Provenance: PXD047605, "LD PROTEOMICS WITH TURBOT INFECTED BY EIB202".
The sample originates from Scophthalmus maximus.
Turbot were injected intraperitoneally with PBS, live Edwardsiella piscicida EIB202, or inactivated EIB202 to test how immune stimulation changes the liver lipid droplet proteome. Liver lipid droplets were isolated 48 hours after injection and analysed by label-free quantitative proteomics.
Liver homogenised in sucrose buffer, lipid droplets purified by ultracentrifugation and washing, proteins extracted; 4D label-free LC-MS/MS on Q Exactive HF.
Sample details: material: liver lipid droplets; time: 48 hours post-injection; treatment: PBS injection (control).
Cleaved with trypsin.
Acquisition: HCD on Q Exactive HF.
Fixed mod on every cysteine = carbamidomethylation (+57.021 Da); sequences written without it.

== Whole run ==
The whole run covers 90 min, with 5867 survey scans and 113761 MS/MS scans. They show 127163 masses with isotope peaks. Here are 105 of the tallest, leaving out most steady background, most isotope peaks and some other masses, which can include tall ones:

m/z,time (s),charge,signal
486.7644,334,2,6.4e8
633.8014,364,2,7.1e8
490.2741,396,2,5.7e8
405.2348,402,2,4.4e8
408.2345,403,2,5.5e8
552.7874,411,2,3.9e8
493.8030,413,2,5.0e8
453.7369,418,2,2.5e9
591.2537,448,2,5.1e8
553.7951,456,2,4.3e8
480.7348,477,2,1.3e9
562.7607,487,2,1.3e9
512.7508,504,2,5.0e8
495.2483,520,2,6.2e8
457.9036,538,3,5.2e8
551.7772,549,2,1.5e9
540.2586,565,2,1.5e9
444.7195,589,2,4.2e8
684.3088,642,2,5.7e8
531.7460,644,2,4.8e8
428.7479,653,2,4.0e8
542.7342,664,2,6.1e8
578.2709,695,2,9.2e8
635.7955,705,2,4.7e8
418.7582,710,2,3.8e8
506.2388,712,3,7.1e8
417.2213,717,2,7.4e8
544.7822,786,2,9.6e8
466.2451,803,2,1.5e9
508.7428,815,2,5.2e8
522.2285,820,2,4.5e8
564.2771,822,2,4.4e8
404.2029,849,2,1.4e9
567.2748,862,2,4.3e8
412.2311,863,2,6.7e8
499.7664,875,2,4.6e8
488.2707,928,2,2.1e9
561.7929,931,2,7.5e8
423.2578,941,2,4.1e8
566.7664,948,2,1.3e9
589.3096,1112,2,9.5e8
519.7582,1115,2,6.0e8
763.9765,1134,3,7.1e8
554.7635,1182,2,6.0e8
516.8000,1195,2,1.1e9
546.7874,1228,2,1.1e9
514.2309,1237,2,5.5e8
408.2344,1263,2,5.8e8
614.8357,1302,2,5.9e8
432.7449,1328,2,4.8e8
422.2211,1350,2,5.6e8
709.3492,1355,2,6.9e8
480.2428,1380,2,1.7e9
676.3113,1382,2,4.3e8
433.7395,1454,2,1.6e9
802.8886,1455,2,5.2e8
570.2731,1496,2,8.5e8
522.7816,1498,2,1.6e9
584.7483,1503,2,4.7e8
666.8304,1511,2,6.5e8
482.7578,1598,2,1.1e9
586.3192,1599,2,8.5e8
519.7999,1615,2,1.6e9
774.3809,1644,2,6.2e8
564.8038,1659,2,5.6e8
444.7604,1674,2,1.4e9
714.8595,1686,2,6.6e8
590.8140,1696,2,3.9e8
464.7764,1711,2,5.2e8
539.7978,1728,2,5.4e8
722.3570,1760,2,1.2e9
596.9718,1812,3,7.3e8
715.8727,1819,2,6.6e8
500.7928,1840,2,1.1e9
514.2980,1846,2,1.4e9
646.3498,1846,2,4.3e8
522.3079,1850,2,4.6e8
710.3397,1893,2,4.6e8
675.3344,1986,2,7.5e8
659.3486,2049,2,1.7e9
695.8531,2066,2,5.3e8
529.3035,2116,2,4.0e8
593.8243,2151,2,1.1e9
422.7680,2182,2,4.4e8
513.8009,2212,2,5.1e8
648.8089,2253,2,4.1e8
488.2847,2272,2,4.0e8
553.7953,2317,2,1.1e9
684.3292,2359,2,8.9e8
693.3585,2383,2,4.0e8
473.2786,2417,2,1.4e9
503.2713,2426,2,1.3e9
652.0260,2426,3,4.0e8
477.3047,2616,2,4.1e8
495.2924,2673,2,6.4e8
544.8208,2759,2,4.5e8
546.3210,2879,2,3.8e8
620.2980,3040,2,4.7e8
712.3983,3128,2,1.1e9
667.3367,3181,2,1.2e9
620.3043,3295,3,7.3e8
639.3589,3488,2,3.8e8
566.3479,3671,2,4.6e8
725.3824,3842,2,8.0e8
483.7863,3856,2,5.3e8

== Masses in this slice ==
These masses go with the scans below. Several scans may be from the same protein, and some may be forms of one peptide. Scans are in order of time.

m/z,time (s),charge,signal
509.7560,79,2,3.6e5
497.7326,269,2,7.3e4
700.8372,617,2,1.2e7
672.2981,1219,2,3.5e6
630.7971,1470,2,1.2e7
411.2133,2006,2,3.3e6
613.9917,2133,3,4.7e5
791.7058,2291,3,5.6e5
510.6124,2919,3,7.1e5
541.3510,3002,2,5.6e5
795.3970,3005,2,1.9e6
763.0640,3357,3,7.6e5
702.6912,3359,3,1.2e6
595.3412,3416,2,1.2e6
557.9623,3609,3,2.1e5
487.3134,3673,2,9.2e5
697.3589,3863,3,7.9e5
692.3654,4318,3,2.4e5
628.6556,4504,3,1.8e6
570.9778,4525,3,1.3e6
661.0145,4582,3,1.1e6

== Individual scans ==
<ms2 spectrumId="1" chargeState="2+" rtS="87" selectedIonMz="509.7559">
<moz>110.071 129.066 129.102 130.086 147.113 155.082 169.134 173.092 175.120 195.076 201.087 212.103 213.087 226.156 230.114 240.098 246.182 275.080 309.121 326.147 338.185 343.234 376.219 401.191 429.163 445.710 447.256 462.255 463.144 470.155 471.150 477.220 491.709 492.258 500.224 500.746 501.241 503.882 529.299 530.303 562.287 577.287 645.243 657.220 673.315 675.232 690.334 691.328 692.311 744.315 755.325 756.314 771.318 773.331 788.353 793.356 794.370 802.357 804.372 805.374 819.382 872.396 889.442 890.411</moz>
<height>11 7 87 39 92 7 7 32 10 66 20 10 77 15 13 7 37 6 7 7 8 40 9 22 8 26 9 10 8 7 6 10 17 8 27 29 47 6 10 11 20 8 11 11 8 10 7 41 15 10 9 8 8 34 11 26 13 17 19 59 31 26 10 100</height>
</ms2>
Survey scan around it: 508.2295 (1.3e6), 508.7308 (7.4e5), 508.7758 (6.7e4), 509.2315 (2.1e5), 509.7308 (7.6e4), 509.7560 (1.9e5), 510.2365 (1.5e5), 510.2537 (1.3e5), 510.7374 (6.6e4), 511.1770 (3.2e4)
Rank 1: KPTDDSEVK
Probability: 99%
Fragment annotation: 129.10 is y1-H2O, 130.09 is y1-NH3, 147.11 is y1, 226.16 is b2, 246.18 is y2, 429.16 is internal PTDD, 445.71 is y8^2+, 462.26 is y4, 500.75 is parent-H2O^2+, 501.24 is parent-NH3^2+, 577.29 is y5, 692.31 is y6, 755.33 is b7-H2O, 756.31 is b7-NH3, 773.33 is b7, 793.36 is y7, 872.40 is b8, 890.41 is y8

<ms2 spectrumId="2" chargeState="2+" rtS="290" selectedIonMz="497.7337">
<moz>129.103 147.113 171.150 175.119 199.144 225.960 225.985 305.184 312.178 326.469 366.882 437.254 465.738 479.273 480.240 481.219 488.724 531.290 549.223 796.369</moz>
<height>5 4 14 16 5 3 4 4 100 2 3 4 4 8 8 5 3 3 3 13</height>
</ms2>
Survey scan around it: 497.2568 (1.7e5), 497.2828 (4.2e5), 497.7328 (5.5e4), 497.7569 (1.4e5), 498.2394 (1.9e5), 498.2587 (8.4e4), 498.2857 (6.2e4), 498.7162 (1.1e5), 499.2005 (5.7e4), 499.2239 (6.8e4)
Rank 1: unknown

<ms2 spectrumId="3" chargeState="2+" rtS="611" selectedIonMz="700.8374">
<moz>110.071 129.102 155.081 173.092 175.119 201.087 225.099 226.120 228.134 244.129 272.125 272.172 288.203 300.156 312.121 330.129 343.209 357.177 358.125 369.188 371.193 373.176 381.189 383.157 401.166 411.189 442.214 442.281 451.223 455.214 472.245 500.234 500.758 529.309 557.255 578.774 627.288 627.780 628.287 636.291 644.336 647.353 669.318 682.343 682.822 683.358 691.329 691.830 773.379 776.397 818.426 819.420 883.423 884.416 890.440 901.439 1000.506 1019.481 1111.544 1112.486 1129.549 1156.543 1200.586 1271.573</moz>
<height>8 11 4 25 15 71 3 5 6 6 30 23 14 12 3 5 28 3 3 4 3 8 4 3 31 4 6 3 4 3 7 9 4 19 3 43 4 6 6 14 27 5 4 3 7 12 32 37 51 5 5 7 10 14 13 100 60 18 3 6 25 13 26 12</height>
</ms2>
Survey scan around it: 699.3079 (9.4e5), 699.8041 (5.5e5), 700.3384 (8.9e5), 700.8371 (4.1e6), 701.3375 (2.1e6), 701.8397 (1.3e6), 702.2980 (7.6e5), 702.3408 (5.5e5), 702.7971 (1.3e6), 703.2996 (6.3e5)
Rank 1: AEAEVQEDSVAPR
Probability: 99%
Fragment annotation: 173.09 is a2, 175.12 is y1, 201.09 is b2, 228.13 is internal VQ, 244.13 is a3, 272.13 is b3, 272.17 is y2, 300.16 is internal AEV, 312.12 is internal EAE-H2O, 330.13 is internal EAE, 343.21 is y3, 357.18 is internal EVQ, 383.16 is b4-H2O, 401.17 is b4, 442.21 is y8-H2O^2+, 442.28 is y4, 451.22 is y8^2+, 500.23 is b5, 500.76 is y9^2+, 529.31 is y5, 644.34 is y6, 691.83 is parent-H2O^2+, 773.38 is y7, 883.42 is y8-H2O, 884.42 is y8-NH3, 901.44 is y8, 1000.51 is y9, 1111.54 is y10-H2O, 1129.55 is y10, 1200.59 is y11

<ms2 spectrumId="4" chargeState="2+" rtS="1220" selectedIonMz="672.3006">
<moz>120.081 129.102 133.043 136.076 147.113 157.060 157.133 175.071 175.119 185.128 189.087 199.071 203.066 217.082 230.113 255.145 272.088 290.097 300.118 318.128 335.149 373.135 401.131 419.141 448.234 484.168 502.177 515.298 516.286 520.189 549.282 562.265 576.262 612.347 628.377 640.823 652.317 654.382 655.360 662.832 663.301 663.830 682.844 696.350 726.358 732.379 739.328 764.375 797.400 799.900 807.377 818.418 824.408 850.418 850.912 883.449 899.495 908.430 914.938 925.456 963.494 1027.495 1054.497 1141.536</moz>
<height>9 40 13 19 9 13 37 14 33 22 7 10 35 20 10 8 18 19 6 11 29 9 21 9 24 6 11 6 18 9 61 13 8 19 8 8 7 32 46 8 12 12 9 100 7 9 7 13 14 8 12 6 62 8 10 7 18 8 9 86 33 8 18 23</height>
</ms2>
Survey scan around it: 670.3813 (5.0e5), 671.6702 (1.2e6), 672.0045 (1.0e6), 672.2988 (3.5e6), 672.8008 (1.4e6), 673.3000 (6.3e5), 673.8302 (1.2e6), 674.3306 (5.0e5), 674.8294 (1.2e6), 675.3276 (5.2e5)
Rank 1: SDSETQFTICR
Probability: 99%
Fragment annotation: 120.08 is imm F, 133.04 is imm C(cam), 175.07 is a2, 175.12 is y1, 189.09 is internal SE-CO, 199.07 is internal SE-H2O, 203.07 is b2, 217.08 is internal SE, 230.11 is internal TQ, 272.09 is b3-H2O, 290.10 is b3, 300.12 is internal SET-H2O, 318.13 is internal SET, 335.15 is y2, 401.13 is b4-H2O, 419.14 is b4, 448.23 is y3, 502.18 is b5-H2O, 520.19 is b5, 549.28 is y4, 562.27 is y9-H2O^2+, 696.35 is y5, 807.38 is y6-NH3, 824.41 is y6, 908.43 is y7-NH3, 925.46 is y7, 1054.50 is y8, 1141.54 is y9

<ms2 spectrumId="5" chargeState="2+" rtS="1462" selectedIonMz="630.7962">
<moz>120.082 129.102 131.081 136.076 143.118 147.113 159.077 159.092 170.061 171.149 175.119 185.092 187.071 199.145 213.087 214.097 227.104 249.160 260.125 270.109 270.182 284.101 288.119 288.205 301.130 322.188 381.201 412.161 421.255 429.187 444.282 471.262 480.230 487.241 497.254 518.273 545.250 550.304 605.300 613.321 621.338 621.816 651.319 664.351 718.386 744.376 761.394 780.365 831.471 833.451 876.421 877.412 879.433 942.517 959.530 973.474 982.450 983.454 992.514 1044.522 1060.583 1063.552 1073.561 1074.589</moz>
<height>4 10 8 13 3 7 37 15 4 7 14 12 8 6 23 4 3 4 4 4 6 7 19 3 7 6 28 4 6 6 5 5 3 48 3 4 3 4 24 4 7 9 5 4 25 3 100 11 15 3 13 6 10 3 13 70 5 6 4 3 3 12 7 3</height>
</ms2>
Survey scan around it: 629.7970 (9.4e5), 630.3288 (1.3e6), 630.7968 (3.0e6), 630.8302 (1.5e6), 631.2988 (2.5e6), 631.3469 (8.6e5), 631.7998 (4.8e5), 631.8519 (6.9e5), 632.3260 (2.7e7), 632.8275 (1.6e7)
Rank 1: TGEPDPNEVFR
Probability: 99%
Fragment annotation: 120.08 is imm F, 131.08 is a2, 159.08 is b2, 175.12 is y1, 185.09 is internal PD-CO, 187.07 is internal GE, 213.09 is internal PD, 227.10 is internal EP, 260.13 is a3, 270.11 is b3-H2O, 288.12 is b3, 322.19 is y2, 381.20 is y6^2+, 421.26 is y3, 487.24 is y8^2+, 550.30 is y4, 761.39 is y6, 876.42 is y7, 973.47 is y8
Looks chimeric with: VVALVEGQQYR, charge 2, m/z 631.35; its peaks: 199.15 is b2, 270.18 is b3, 651.32 is y5, 780.37 is y6, 879.43 is y7, 992.51 is y8, 1063.55 is y9

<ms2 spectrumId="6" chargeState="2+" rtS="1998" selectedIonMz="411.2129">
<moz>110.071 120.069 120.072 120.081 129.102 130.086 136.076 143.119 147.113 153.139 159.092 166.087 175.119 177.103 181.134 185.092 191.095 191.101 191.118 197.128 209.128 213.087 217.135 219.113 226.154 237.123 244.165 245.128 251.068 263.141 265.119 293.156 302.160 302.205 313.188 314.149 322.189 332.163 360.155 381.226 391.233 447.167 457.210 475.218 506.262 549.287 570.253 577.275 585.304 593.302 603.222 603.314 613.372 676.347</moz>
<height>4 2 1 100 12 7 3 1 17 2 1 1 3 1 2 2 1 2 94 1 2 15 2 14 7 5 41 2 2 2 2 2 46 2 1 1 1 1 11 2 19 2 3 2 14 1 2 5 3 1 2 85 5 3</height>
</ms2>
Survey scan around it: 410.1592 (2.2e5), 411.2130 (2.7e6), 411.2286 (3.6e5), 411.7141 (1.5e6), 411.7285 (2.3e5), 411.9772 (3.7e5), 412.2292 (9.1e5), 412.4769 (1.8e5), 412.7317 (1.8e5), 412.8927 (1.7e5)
Rank 1: AFPDFPK
Probability: 99%
Fragment annotation: 120.08 is imm F, 129.10 is y1-H2O, 130.09 is y1-NH3, 147.11 is y1, 185.09 is internal PD-CO, 191.12 is a2, 213.09 is internal PD, 217.14 is internal FP-CO, 219.11 is b2, 226.15 is y2-H2O, 244.17 is y2, 245.13 is internal FP, 293.16 is y5-H2O^2+, 302.16 is y5^2+, 360.16 is internal FPD, 391.23 is y3, 457.21 is internal PDFP, 506.26 is y4, 585.30 is y5-H2O, 603.31 is y5

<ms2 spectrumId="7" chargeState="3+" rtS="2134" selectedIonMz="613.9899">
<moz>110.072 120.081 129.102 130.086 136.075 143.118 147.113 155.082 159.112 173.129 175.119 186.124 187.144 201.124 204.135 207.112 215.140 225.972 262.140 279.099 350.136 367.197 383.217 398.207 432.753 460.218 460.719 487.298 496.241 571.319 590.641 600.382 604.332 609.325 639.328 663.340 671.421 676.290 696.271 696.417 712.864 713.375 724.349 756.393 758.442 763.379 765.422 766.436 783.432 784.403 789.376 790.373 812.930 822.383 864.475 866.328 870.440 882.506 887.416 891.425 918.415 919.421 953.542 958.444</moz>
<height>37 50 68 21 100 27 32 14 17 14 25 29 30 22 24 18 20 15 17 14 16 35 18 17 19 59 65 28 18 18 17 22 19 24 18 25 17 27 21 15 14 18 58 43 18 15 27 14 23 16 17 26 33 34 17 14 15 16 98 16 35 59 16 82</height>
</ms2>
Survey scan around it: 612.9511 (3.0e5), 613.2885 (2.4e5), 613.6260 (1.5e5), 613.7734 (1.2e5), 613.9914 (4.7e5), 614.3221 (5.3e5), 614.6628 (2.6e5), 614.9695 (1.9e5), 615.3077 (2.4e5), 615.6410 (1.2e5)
Rank 1: GKLPGATASVAYDLEYGK
Probability: 99%
Fragment annotation: 129.10 is y1-H2O, 130.09 is y1-NH3, 136.08 is imm Y, 147.11 is y1, 186.12 is b2, 204.14 is y2, 350.14 is internal AYD, 367.20 is y3, 383.22 is b9-H2O^2+, 398.21 is internal PGATA, 432.75 is b10-H2O^2+, 496.24 is y4, 609.33 is y5, 724.35 is y6, 765.42 is b9-H2O, 783.43 is b9, 882.51 is b10, 887.42 is y7, 953.54 is b11, 958.44 is y8

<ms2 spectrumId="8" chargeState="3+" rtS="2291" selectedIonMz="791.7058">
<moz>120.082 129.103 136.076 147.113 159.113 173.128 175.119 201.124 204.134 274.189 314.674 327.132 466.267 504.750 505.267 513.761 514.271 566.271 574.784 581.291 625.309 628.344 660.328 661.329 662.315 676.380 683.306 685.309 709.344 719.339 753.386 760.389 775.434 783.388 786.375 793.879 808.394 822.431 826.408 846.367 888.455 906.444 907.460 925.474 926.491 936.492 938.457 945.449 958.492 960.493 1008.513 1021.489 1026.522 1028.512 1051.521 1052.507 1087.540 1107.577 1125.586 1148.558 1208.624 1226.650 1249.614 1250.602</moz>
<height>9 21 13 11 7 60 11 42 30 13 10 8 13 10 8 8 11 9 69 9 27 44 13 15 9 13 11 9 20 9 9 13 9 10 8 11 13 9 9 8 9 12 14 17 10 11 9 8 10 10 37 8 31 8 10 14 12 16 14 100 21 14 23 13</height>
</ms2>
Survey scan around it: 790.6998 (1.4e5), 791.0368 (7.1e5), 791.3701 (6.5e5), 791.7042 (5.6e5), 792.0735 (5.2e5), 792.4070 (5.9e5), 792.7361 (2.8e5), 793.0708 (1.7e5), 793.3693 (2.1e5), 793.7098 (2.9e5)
Rank 1: no peptide assigned

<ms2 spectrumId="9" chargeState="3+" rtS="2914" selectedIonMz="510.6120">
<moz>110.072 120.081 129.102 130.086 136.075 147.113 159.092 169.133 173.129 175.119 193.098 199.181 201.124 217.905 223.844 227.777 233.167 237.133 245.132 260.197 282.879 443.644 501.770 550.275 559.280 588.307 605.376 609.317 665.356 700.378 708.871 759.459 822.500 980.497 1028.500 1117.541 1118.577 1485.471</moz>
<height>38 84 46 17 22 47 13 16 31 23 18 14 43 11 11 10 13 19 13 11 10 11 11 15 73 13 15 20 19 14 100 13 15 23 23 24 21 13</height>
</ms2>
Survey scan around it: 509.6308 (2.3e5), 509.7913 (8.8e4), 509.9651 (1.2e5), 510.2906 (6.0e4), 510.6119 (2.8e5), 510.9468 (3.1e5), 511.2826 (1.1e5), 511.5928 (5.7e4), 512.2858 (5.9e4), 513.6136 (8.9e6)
Rank 1: ISLVHSDFEILEK
Probability: 95%
Fragment annotation: 110.07 is imm H, 120.08 is imm F, 129.10 is y1-H2O, 130.09 is y1-NH3, 147.11 is y1, 173.13 is a2, 201.12 is b2, 237.13 is internal VH, 550.28 is y9-H2O^2+, 559.28 is y9^2+, 665.36 is y11^2+, 708.87 is y12^2+, 980.50 is y8, 1028.50 is b9, 1117.54 is y9

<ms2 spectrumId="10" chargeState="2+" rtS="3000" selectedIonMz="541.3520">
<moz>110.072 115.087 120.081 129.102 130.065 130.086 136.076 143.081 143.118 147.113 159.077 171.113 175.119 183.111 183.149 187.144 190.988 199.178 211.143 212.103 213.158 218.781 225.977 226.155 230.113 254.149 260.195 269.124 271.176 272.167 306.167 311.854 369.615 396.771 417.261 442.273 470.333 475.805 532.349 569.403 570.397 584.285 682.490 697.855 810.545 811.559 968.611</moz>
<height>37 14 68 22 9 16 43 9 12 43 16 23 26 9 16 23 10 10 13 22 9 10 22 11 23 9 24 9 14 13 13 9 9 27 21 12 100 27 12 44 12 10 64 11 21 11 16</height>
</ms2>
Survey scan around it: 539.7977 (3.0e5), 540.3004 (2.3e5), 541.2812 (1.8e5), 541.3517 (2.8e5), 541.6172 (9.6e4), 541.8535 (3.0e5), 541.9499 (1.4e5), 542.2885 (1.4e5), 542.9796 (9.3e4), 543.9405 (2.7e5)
Rank 1: LGTQLVPIIK
Probability: 99%
Fragment annotation: 129.10 is y1-H2O, 130.09 is y1-NH3, 143.12 is a2, 147.11 is y1, 159.08 is internal GT, 171.11 is b2, 183.15 is internal PI-CO, 211.14 is internal PI, 212.10 is internal TQ-H2O, 213.16 is internal LV, 230.11 is internal TQ, 254.15 is b3-H2O, 260.20 is y2, 470.33 is y4, 475.81 is y9-H2O^2+, 532.35 is parent-H2O^2+, 569.40 is y5, 682.49 is y6, 810.55 is y7, 968.61 is y9

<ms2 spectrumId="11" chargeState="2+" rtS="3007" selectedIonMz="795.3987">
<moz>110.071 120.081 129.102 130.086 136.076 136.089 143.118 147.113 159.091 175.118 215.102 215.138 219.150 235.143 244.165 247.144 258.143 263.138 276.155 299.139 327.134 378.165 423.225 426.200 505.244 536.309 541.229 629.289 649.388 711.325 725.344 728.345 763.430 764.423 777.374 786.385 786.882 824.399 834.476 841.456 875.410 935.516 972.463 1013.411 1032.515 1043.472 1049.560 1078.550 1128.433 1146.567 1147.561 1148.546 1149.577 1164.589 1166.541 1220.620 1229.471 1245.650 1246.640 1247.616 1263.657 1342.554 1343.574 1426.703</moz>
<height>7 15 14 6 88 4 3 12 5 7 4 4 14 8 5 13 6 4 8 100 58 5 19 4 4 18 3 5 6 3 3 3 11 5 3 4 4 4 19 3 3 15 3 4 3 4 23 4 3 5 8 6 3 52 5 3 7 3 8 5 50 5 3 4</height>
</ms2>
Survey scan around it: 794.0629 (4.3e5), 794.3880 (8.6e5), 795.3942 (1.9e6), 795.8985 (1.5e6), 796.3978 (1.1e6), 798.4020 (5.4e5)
Rank 1: YYVDNTANILFEK
Probability: 99%
Fragment annotation: 120.08 is imm F, 129.10 is y1-H2O, 130.09 is y1-NH3, 136.08 is imm Y, 147.11 is y1, 215.10 is internal VD, 235.14 is internal YV-CO, 258.14 is y2-H2O, 263.14 is internal YV, 276.16 is y2, 299.14 is a2, 327.13 is b2, 378.17 is internal YVD, 423.23 is y3, 426.20 is b3, 536.31 is y4, 541.23 is b4, 649.39 is y5, 763.43 is y6, 786.39 is parent-H2O^2+, 786.88 is parent-NH3^2+, 834.48 is y7, 935.52 is y8, 1049.56 is y9, 1146.57 is y10-H2O, 1147.56 is y10-NH3, 1149.58 is b10-H2O, 1164.59 is y10, 1245.65 is y11-H2O, 1246.64 is y11-NH3, 1263.66 is y11, 1426.70 is y12

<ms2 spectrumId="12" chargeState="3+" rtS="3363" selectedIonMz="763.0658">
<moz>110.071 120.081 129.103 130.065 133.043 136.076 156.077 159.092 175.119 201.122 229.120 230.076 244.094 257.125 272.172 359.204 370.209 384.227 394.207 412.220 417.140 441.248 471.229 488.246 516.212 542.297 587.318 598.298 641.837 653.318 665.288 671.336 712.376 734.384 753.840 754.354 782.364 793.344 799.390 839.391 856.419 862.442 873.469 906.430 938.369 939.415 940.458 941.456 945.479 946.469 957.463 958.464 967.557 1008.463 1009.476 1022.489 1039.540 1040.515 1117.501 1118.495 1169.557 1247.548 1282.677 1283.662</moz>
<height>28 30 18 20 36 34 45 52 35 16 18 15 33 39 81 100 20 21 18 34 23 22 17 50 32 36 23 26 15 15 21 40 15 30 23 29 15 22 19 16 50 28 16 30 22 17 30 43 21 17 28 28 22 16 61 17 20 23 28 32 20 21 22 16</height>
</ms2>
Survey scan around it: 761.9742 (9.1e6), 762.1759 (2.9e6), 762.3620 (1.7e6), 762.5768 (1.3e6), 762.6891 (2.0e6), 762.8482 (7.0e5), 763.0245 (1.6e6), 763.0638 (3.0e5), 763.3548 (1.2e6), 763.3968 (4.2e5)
Rank 1: VIIRPSDVSWEVIQYDDPR
Probability: 75%
Fragment annotation: 136.08 is imm Y, 159.09 is imm W, 175.12 is y1, 272.17 is y2, 641.84 is b11^2+, 665.29 is y5, 793.34 is y6, 906.43 is y7, 967.56 is b9, 1282.68 is b11

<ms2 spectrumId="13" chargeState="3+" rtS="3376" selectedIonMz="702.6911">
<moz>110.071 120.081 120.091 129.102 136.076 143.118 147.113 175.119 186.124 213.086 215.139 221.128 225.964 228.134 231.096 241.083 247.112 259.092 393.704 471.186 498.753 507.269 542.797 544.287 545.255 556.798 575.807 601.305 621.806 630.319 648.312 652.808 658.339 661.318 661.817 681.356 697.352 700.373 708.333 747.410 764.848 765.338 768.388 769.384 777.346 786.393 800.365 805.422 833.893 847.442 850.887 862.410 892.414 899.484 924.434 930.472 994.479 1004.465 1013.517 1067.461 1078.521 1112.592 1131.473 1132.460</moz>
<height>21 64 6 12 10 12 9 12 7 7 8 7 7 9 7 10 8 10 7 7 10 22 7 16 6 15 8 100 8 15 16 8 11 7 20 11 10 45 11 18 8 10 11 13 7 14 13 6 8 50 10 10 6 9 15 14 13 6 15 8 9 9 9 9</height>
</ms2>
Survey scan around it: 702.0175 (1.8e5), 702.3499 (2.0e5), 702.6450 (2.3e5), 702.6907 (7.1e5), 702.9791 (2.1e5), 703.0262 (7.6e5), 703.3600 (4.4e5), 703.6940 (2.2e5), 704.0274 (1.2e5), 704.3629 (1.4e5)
Rank 1: LM[Oxidation]HFLQLNVM[Oxidation]FVGGPNTR
Probability: 99%
Fragment annotation: 110.07 is imm H, 120.08 is imm F, 175.12 is y1, 228.13 is internal LN, 247.11 is internal VM[Oxidation], 393.70 is b6^2+, 498.75 is b8-NH3^2+, 507.27 is b8^2+, 544.29 is y5, 545.26 is b4, 556.80 is b9^2+, 601.31 is y6, 621.81 is b10-NH3^2+, 630.32 is b10^2+, 658.34 is b5, 681.36 is parent-CH4SO^3+, 700.37 is y7, 768.39 is b6-H2O, 786.39 is b6, 847.44 is y8, 899.48 is b7, 994.48 is y9, 1013.52 is b8, 1112.59 is b9

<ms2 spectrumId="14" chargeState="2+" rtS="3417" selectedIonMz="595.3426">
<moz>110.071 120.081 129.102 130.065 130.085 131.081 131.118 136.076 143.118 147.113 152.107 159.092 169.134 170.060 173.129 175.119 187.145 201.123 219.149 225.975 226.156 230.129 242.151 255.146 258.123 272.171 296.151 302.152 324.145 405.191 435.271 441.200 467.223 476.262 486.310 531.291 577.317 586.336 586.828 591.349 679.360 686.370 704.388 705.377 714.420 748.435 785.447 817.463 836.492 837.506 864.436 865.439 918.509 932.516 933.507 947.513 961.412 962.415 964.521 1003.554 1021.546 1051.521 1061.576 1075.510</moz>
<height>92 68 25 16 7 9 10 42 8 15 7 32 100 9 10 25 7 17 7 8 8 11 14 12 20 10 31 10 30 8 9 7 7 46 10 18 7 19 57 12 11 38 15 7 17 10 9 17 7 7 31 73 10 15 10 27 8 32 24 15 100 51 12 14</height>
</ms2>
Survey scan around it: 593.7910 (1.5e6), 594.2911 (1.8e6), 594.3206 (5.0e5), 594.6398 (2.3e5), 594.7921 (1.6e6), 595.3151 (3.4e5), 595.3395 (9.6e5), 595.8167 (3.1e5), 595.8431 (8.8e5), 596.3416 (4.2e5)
Rank 1: KQDKLTGFPR
Probability: 60%
Fragment annotation: 120.08 is imm F, 175.12 is y1, 255.15 is y2-NH3, 272.17 is y2, 302.15 is internal GFP, 476.26 is y4, 531.29 is y9^2+, 577.32 is y5, 586.34 is parent-H2O^2+, 586.83 is parent-NH3^2+, 714.42 is b6, 918.51 is b8, 933.51 is y8, 1061.58 is y9
Looks chimeric with: WAFVPEVDVK, charge 2, m/z 595.32; its peaks: 147.11 is y1, 258.12 is b2, 405.19 is b3, 686.37 is y6, 785.45 is y7, 932.52 is y8, 1003.55 is y9

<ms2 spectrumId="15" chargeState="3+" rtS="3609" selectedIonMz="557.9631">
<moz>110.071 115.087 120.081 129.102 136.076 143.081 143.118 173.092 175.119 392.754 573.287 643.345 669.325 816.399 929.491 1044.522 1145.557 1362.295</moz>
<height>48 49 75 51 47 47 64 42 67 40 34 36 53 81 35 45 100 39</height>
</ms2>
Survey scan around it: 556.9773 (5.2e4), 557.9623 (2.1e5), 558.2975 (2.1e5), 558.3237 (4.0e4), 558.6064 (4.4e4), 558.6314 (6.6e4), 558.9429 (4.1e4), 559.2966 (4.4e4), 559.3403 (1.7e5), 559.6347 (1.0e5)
Rank 1: AALTAVTDLFEEHVR
Probability: 99%
Fragment annotation: 110.07 is imm H, 115.09 is a2, 120.08 is imm F, 143.08 is b2, 173.09 is internal TA, 175.12 is y1, 573.29 is y9^2+, 669.33 is y5, 816.40 is y6, 929.49 is y7, 1044.52 is y8, 1145.56 is y9

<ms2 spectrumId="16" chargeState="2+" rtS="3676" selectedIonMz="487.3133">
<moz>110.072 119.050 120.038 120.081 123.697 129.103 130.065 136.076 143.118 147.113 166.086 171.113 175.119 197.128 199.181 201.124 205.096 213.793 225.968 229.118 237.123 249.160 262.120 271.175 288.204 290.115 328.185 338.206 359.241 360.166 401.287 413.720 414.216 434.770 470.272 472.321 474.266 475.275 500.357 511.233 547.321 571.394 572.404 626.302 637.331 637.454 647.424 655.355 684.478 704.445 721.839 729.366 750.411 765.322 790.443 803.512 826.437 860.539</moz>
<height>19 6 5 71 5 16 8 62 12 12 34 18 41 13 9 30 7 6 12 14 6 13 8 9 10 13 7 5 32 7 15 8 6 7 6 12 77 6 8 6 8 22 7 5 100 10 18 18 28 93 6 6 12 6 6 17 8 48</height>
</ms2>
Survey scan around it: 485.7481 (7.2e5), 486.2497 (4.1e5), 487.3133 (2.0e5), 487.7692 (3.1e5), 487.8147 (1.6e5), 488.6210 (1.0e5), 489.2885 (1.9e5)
Rank 1: LGVGFVLIR
Probability: 99%
Fragment annotation: 120.08 is imm F, 143.12 is a2, 171.11 is b2, 175.12 is y1, 205.10 is internal GF, 271.18 is y2-NH3, 288.20 is y2, 401.29 is y3, 474.27 is b5, 500.36 is y4, 647.42 is y5, 704.45 is y6, 803.51 is y7, 860.54 is y8

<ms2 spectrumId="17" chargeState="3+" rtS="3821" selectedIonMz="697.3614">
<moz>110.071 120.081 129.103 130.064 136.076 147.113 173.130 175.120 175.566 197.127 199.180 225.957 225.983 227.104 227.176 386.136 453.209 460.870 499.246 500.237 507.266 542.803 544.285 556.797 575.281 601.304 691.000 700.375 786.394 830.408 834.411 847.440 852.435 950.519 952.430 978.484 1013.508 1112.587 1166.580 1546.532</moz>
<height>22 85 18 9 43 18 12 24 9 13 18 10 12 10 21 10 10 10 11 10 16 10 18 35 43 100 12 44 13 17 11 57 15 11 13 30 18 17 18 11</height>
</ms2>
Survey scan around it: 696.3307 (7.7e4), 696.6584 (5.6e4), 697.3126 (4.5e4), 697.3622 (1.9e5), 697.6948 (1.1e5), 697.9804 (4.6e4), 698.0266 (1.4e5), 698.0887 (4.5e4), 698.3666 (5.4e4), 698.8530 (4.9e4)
Compared with scan 13, this peptide measures about 15.99 Da lighter. The peaks in common include scan 13's b8^2+, b9, b9^2+, y1, y5, y6, y7 and y8. Shifted by that mass: scan 13's y9 to 978.48.
Rank 1: LM[Oxidation]HFLQLNVMFVGGPNTR
Probability: 90%
Fragment annotation: 110.07 is imm H, 120.08 is imm F, 175.12 is y1, 197.13 is b2-CH4SO, 507.27 is b8^2+, 544.29 is y5, 556.80 is b9^2+, 601.30 is y6, 700.38 is y7, 786.39 is b6, 830.41 is y8-NH3, 847.44 is y8, 978.48 is y9, 1013.51 is b8, 1112.59 is b9

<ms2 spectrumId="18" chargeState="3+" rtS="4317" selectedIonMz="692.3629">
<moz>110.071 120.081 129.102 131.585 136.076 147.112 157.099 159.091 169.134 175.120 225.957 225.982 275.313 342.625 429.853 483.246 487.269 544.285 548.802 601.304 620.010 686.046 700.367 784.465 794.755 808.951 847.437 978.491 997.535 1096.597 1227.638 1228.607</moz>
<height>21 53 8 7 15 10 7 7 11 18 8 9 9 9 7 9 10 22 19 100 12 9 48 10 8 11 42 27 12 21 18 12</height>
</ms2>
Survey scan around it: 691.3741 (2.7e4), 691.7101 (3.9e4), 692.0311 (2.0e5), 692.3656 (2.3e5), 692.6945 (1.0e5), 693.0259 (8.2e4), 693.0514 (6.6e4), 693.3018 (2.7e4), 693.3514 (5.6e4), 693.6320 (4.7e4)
Rank 1: LMHFLQLNVMFVGGPNTR as its M+1 isotope
Probability: 90%
Fragment annotation: 110.07 is imm H, 120.08 is imm F, 129.10 is internal VG-CO, 157.10 is internal VG, 175.12 is y1, 487.27 is y4, 544.29 is y5, 548.80 is b9^2+, 601.30 is y6, 700.37 is y7, 847.44 is y8, 978.49 is y9, 997.54 is b8, 1096.60 is b9, 1227.64 is b10

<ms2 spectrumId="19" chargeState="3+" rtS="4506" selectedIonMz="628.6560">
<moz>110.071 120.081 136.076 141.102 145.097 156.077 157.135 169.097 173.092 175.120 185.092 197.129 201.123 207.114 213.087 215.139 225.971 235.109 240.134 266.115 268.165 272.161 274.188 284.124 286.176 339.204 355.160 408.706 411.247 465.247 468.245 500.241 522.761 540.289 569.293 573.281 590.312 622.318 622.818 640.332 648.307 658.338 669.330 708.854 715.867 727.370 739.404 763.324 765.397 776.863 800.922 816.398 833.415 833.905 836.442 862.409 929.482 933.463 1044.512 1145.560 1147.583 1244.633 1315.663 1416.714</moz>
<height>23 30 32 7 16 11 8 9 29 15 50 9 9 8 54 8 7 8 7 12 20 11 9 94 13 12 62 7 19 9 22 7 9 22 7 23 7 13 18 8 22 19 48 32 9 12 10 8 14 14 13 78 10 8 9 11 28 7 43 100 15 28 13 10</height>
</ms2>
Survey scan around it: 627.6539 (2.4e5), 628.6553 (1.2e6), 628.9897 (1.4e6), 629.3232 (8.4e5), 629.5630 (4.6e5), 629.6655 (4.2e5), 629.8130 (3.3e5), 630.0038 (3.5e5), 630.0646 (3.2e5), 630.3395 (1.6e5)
Against scan 15, this peptide measures about 212.08 Da heavier. Recurring here: that scan's y1, y5, y6, y7, y8, y9 and y9^2+. Moved by the same mass: scan 15's b2 to 355.16 (b4 here).
Rank 1: DPAALTAVTDLFEEHVR
Probability: 99%
Fragment annotation: 110.07 is imm H, 120.08 is imm F, 141.10 is internal PA-CO, 145.10 is internal TA-CO, 169.10 is internal PA, 173.09 is internal TA, 175.12 is y1, 185.09 is a2, 197.13 is internal LT-H2O, 201.12 is internal VT, 213.09 is b2, 215.14 is internal LT, 240.13 is internal PAA, 266.12 is b3-H2O, 268.17 is internal ALT-H2O, 272.16 is internal TAV, 274.19 is y2, 284.12 is b3, 286.18 is internal ALT, 355.16 is b4, 408.71 is y6^2+, 411.25 is y3, 465.25 is y7^2+, 468.25 is b5, 522.76 is y8^2+, 540.29 is y4, 569.29 is b6, 573.28 is y9^2+, 590.31 is y16^3+, 622.32 is b7-H2O, 622.82 is y10^2+, 640.33 is b7, 658.34 is y11^2+, 669.33 is y5, 708.85 is y12^2+, 739.40 is b8, 765.40 is y13^2+, 800.92 is y14^2+, 816.40 is y6, 836.44 is y15^2+, 929.48 is y7, 1044.51 is y8, 1145.56 is y9, 1244.63 is y10, 1315.66 is y11, 1416.71 is y12

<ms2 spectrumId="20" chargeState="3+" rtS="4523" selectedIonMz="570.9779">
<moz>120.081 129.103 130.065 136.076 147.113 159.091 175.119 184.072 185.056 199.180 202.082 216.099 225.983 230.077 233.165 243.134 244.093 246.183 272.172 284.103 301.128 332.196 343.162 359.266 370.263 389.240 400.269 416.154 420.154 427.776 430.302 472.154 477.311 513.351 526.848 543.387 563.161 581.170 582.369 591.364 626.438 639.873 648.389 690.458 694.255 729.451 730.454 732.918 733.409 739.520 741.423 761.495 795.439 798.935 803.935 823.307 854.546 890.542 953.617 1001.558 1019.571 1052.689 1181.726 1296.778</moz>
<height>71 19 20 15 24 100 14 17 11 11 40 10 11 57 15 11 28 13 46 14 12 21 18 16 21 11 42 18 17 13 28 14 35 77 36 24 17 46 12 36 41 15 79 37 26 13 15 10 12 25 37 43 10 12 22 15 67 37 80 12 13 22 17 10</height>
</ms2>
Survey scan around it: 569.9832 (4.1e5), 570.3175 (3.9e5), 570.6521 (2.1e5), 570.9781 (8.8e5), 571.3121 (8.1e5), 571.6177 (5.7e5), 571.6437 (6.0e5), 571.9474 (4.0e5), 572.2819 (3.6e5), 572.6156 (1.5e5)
Rank 1: NDWNEVVDLILKPR
Probability: 99%
Fragment annotation: 159.09 is imm W, 175.12 is y1, 202.08 is a2, 216.10 is internal NE-CO, 230.08 is b2, 244.09 is internal NE, 272.17 is y2, 301.13 is internal WN, 343.16 is internal NEV, 370.26 is y6^2+, 400.27 is y3, 416.15 is b3, 427.78 is y7^2+, 477.31 is y8^2+, 513.35 is y4, 526.85 is y9^2+, 582.37 is y10-H2O^2+, 591.36 is y10^2+, 626.44 is y5, 639.87 is y11-NH3^2+, 648.39 is y11^2+, 732.92 is y12-NH3^2+, 739.52 is y6, 741.42 is y12^2+, 798.94 is y13^2+, 854.55 is y7, 953.62 is y8, 1052.69 is y9, 1181.73 is y10

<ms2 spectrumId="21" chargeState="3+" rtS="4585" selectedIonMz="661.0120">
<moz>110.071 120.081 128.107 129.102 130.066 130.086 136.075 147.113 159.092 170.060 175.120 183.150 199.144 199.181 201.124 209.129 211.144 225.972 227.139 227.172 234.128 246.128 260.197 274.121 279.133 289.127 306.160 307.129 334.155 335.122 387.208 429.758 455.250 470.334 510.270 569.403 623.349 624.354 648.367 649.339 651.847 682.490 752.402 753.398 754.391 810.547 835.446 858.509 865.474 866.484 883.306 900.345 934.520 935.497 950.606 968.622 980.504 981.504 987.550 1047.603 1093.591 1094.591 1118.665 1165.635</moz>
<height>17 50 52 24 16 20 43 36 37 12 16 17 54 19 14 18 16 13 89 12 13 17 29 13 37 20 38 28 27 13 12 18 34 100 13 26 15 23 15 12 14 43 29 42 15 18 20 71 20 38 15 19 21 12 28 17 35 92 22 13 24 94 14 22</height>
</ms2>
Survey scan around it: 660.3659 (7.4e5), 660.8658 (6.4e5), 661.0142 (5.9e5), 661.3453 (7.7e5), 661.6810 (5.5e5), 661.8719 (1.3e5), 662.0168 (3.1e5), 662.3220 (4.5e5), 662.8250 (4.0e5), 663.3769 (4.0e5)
Against scan 10, the neutral mass is about 899.32 Da heavier. Shared peaks include scan 10's y1, y2, y4, y5, y6, y7 and y9.
Rank 1: WFYCENLGTQLVPIIK
Probability: 99%
Fragment annotation: 120.08 is imm F, 129.10 is y1-H2O, 130.09 is y1-NH3, 136.08 is imm Y, 147.11 is y1, 159.09 is imm W, 260.20 is y2, 306.16 is a2, 334.16 is b2, 470.33 is y4, 569.40 is y5, 682.49 is y6, 810.55 is y7, 883.31 is b6-NH3, 900.35 is b6, 950.61 is y9-H2O, 968.62 is y9

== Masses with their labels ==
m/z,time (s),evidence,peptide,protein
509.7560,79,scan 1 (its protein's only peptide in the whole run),KPTDDSEVK,Uncharacterized protein (A0A6A4RZG7) (rests on one peptide)
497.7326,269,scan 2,unassigned,-
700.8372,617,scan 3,AEAEVQEDSVAPR,APRT
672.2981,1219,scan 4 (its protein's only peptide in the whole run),SDSETQFTICR,UDP-N-acetylglucosamine transferase subunit ALG14 (A0A2U9CY81) (rests on one peptide)
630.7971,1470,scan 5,TGEPDPNEVFR,haao
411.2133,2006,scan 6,AFPDFPK,APRT
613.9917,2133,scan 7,GKLPGATASVAYDLEYGK,APRT
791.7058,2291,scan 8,unassigned,-
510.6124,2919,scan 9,ISLVHSDFEILEK,pus7
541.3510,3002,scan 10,LGTQLVPIIK,haao
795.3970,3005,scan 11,YYVDNTANILFEK,haao
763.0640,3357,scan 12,VIIRPSDVSWEVIQYDDPR (uncertain),"pus7, if the peptide is right"
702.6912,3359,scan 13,LM[Oxidation]HFLQLNVM[Oxidation]FVGGPNTR,haao
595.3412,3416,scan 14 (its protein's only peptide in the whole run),KQDKLTGFPR (uncertain),"Putative zinc finger protein 106-like isoform 2 (A0A2U9CWZ5), if the peptide is right (rests on one peptide)"
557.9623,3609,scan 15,AALTAVTDLFEEHVR,APRT
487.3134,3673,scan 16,LGVGFVLIR,APRT
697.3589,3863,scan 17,LM[Oxidation]HFLQLNVMFVGGPNTR,haao
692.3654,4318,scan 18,LMHFLQLNVMFVGGPNTR as its M+1 isotope,haao
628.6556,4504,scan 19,DPAALTAVTDLFEEHVR,APRT
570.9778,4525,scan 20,NDWNEVVDLILKPR,pus7
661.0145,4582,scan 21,WFYCENLGTQLVPIIK,haao

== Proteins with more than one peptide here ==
- Scans 3, 6, 7, 15, 16 and 19: 6 peptides of Adenine phosphoribosyltransferase (APRT, A0A8D3BA82). These scans cover residues 18-24, 39-55, 82-90 and 93-123 of its 182 residues.
- Scans 5, 10, 11, 13, 17, 18 and 21: 5 peptides of 3-hydroxyanthranilate 3,4-dioxygenase (haao, A0A2U9CFF0). These scans cover residues 29-46, 121-149 and 159-169 of its 287 residues.
- Scans 9 and 20: 2 peptides of Pseudouridylate synthase 7 homolog (pus7, A0A8D3E7Y2). These scans cover residues 408-421 and 607-619 of its 672 residues. Scan 12 may belong here too.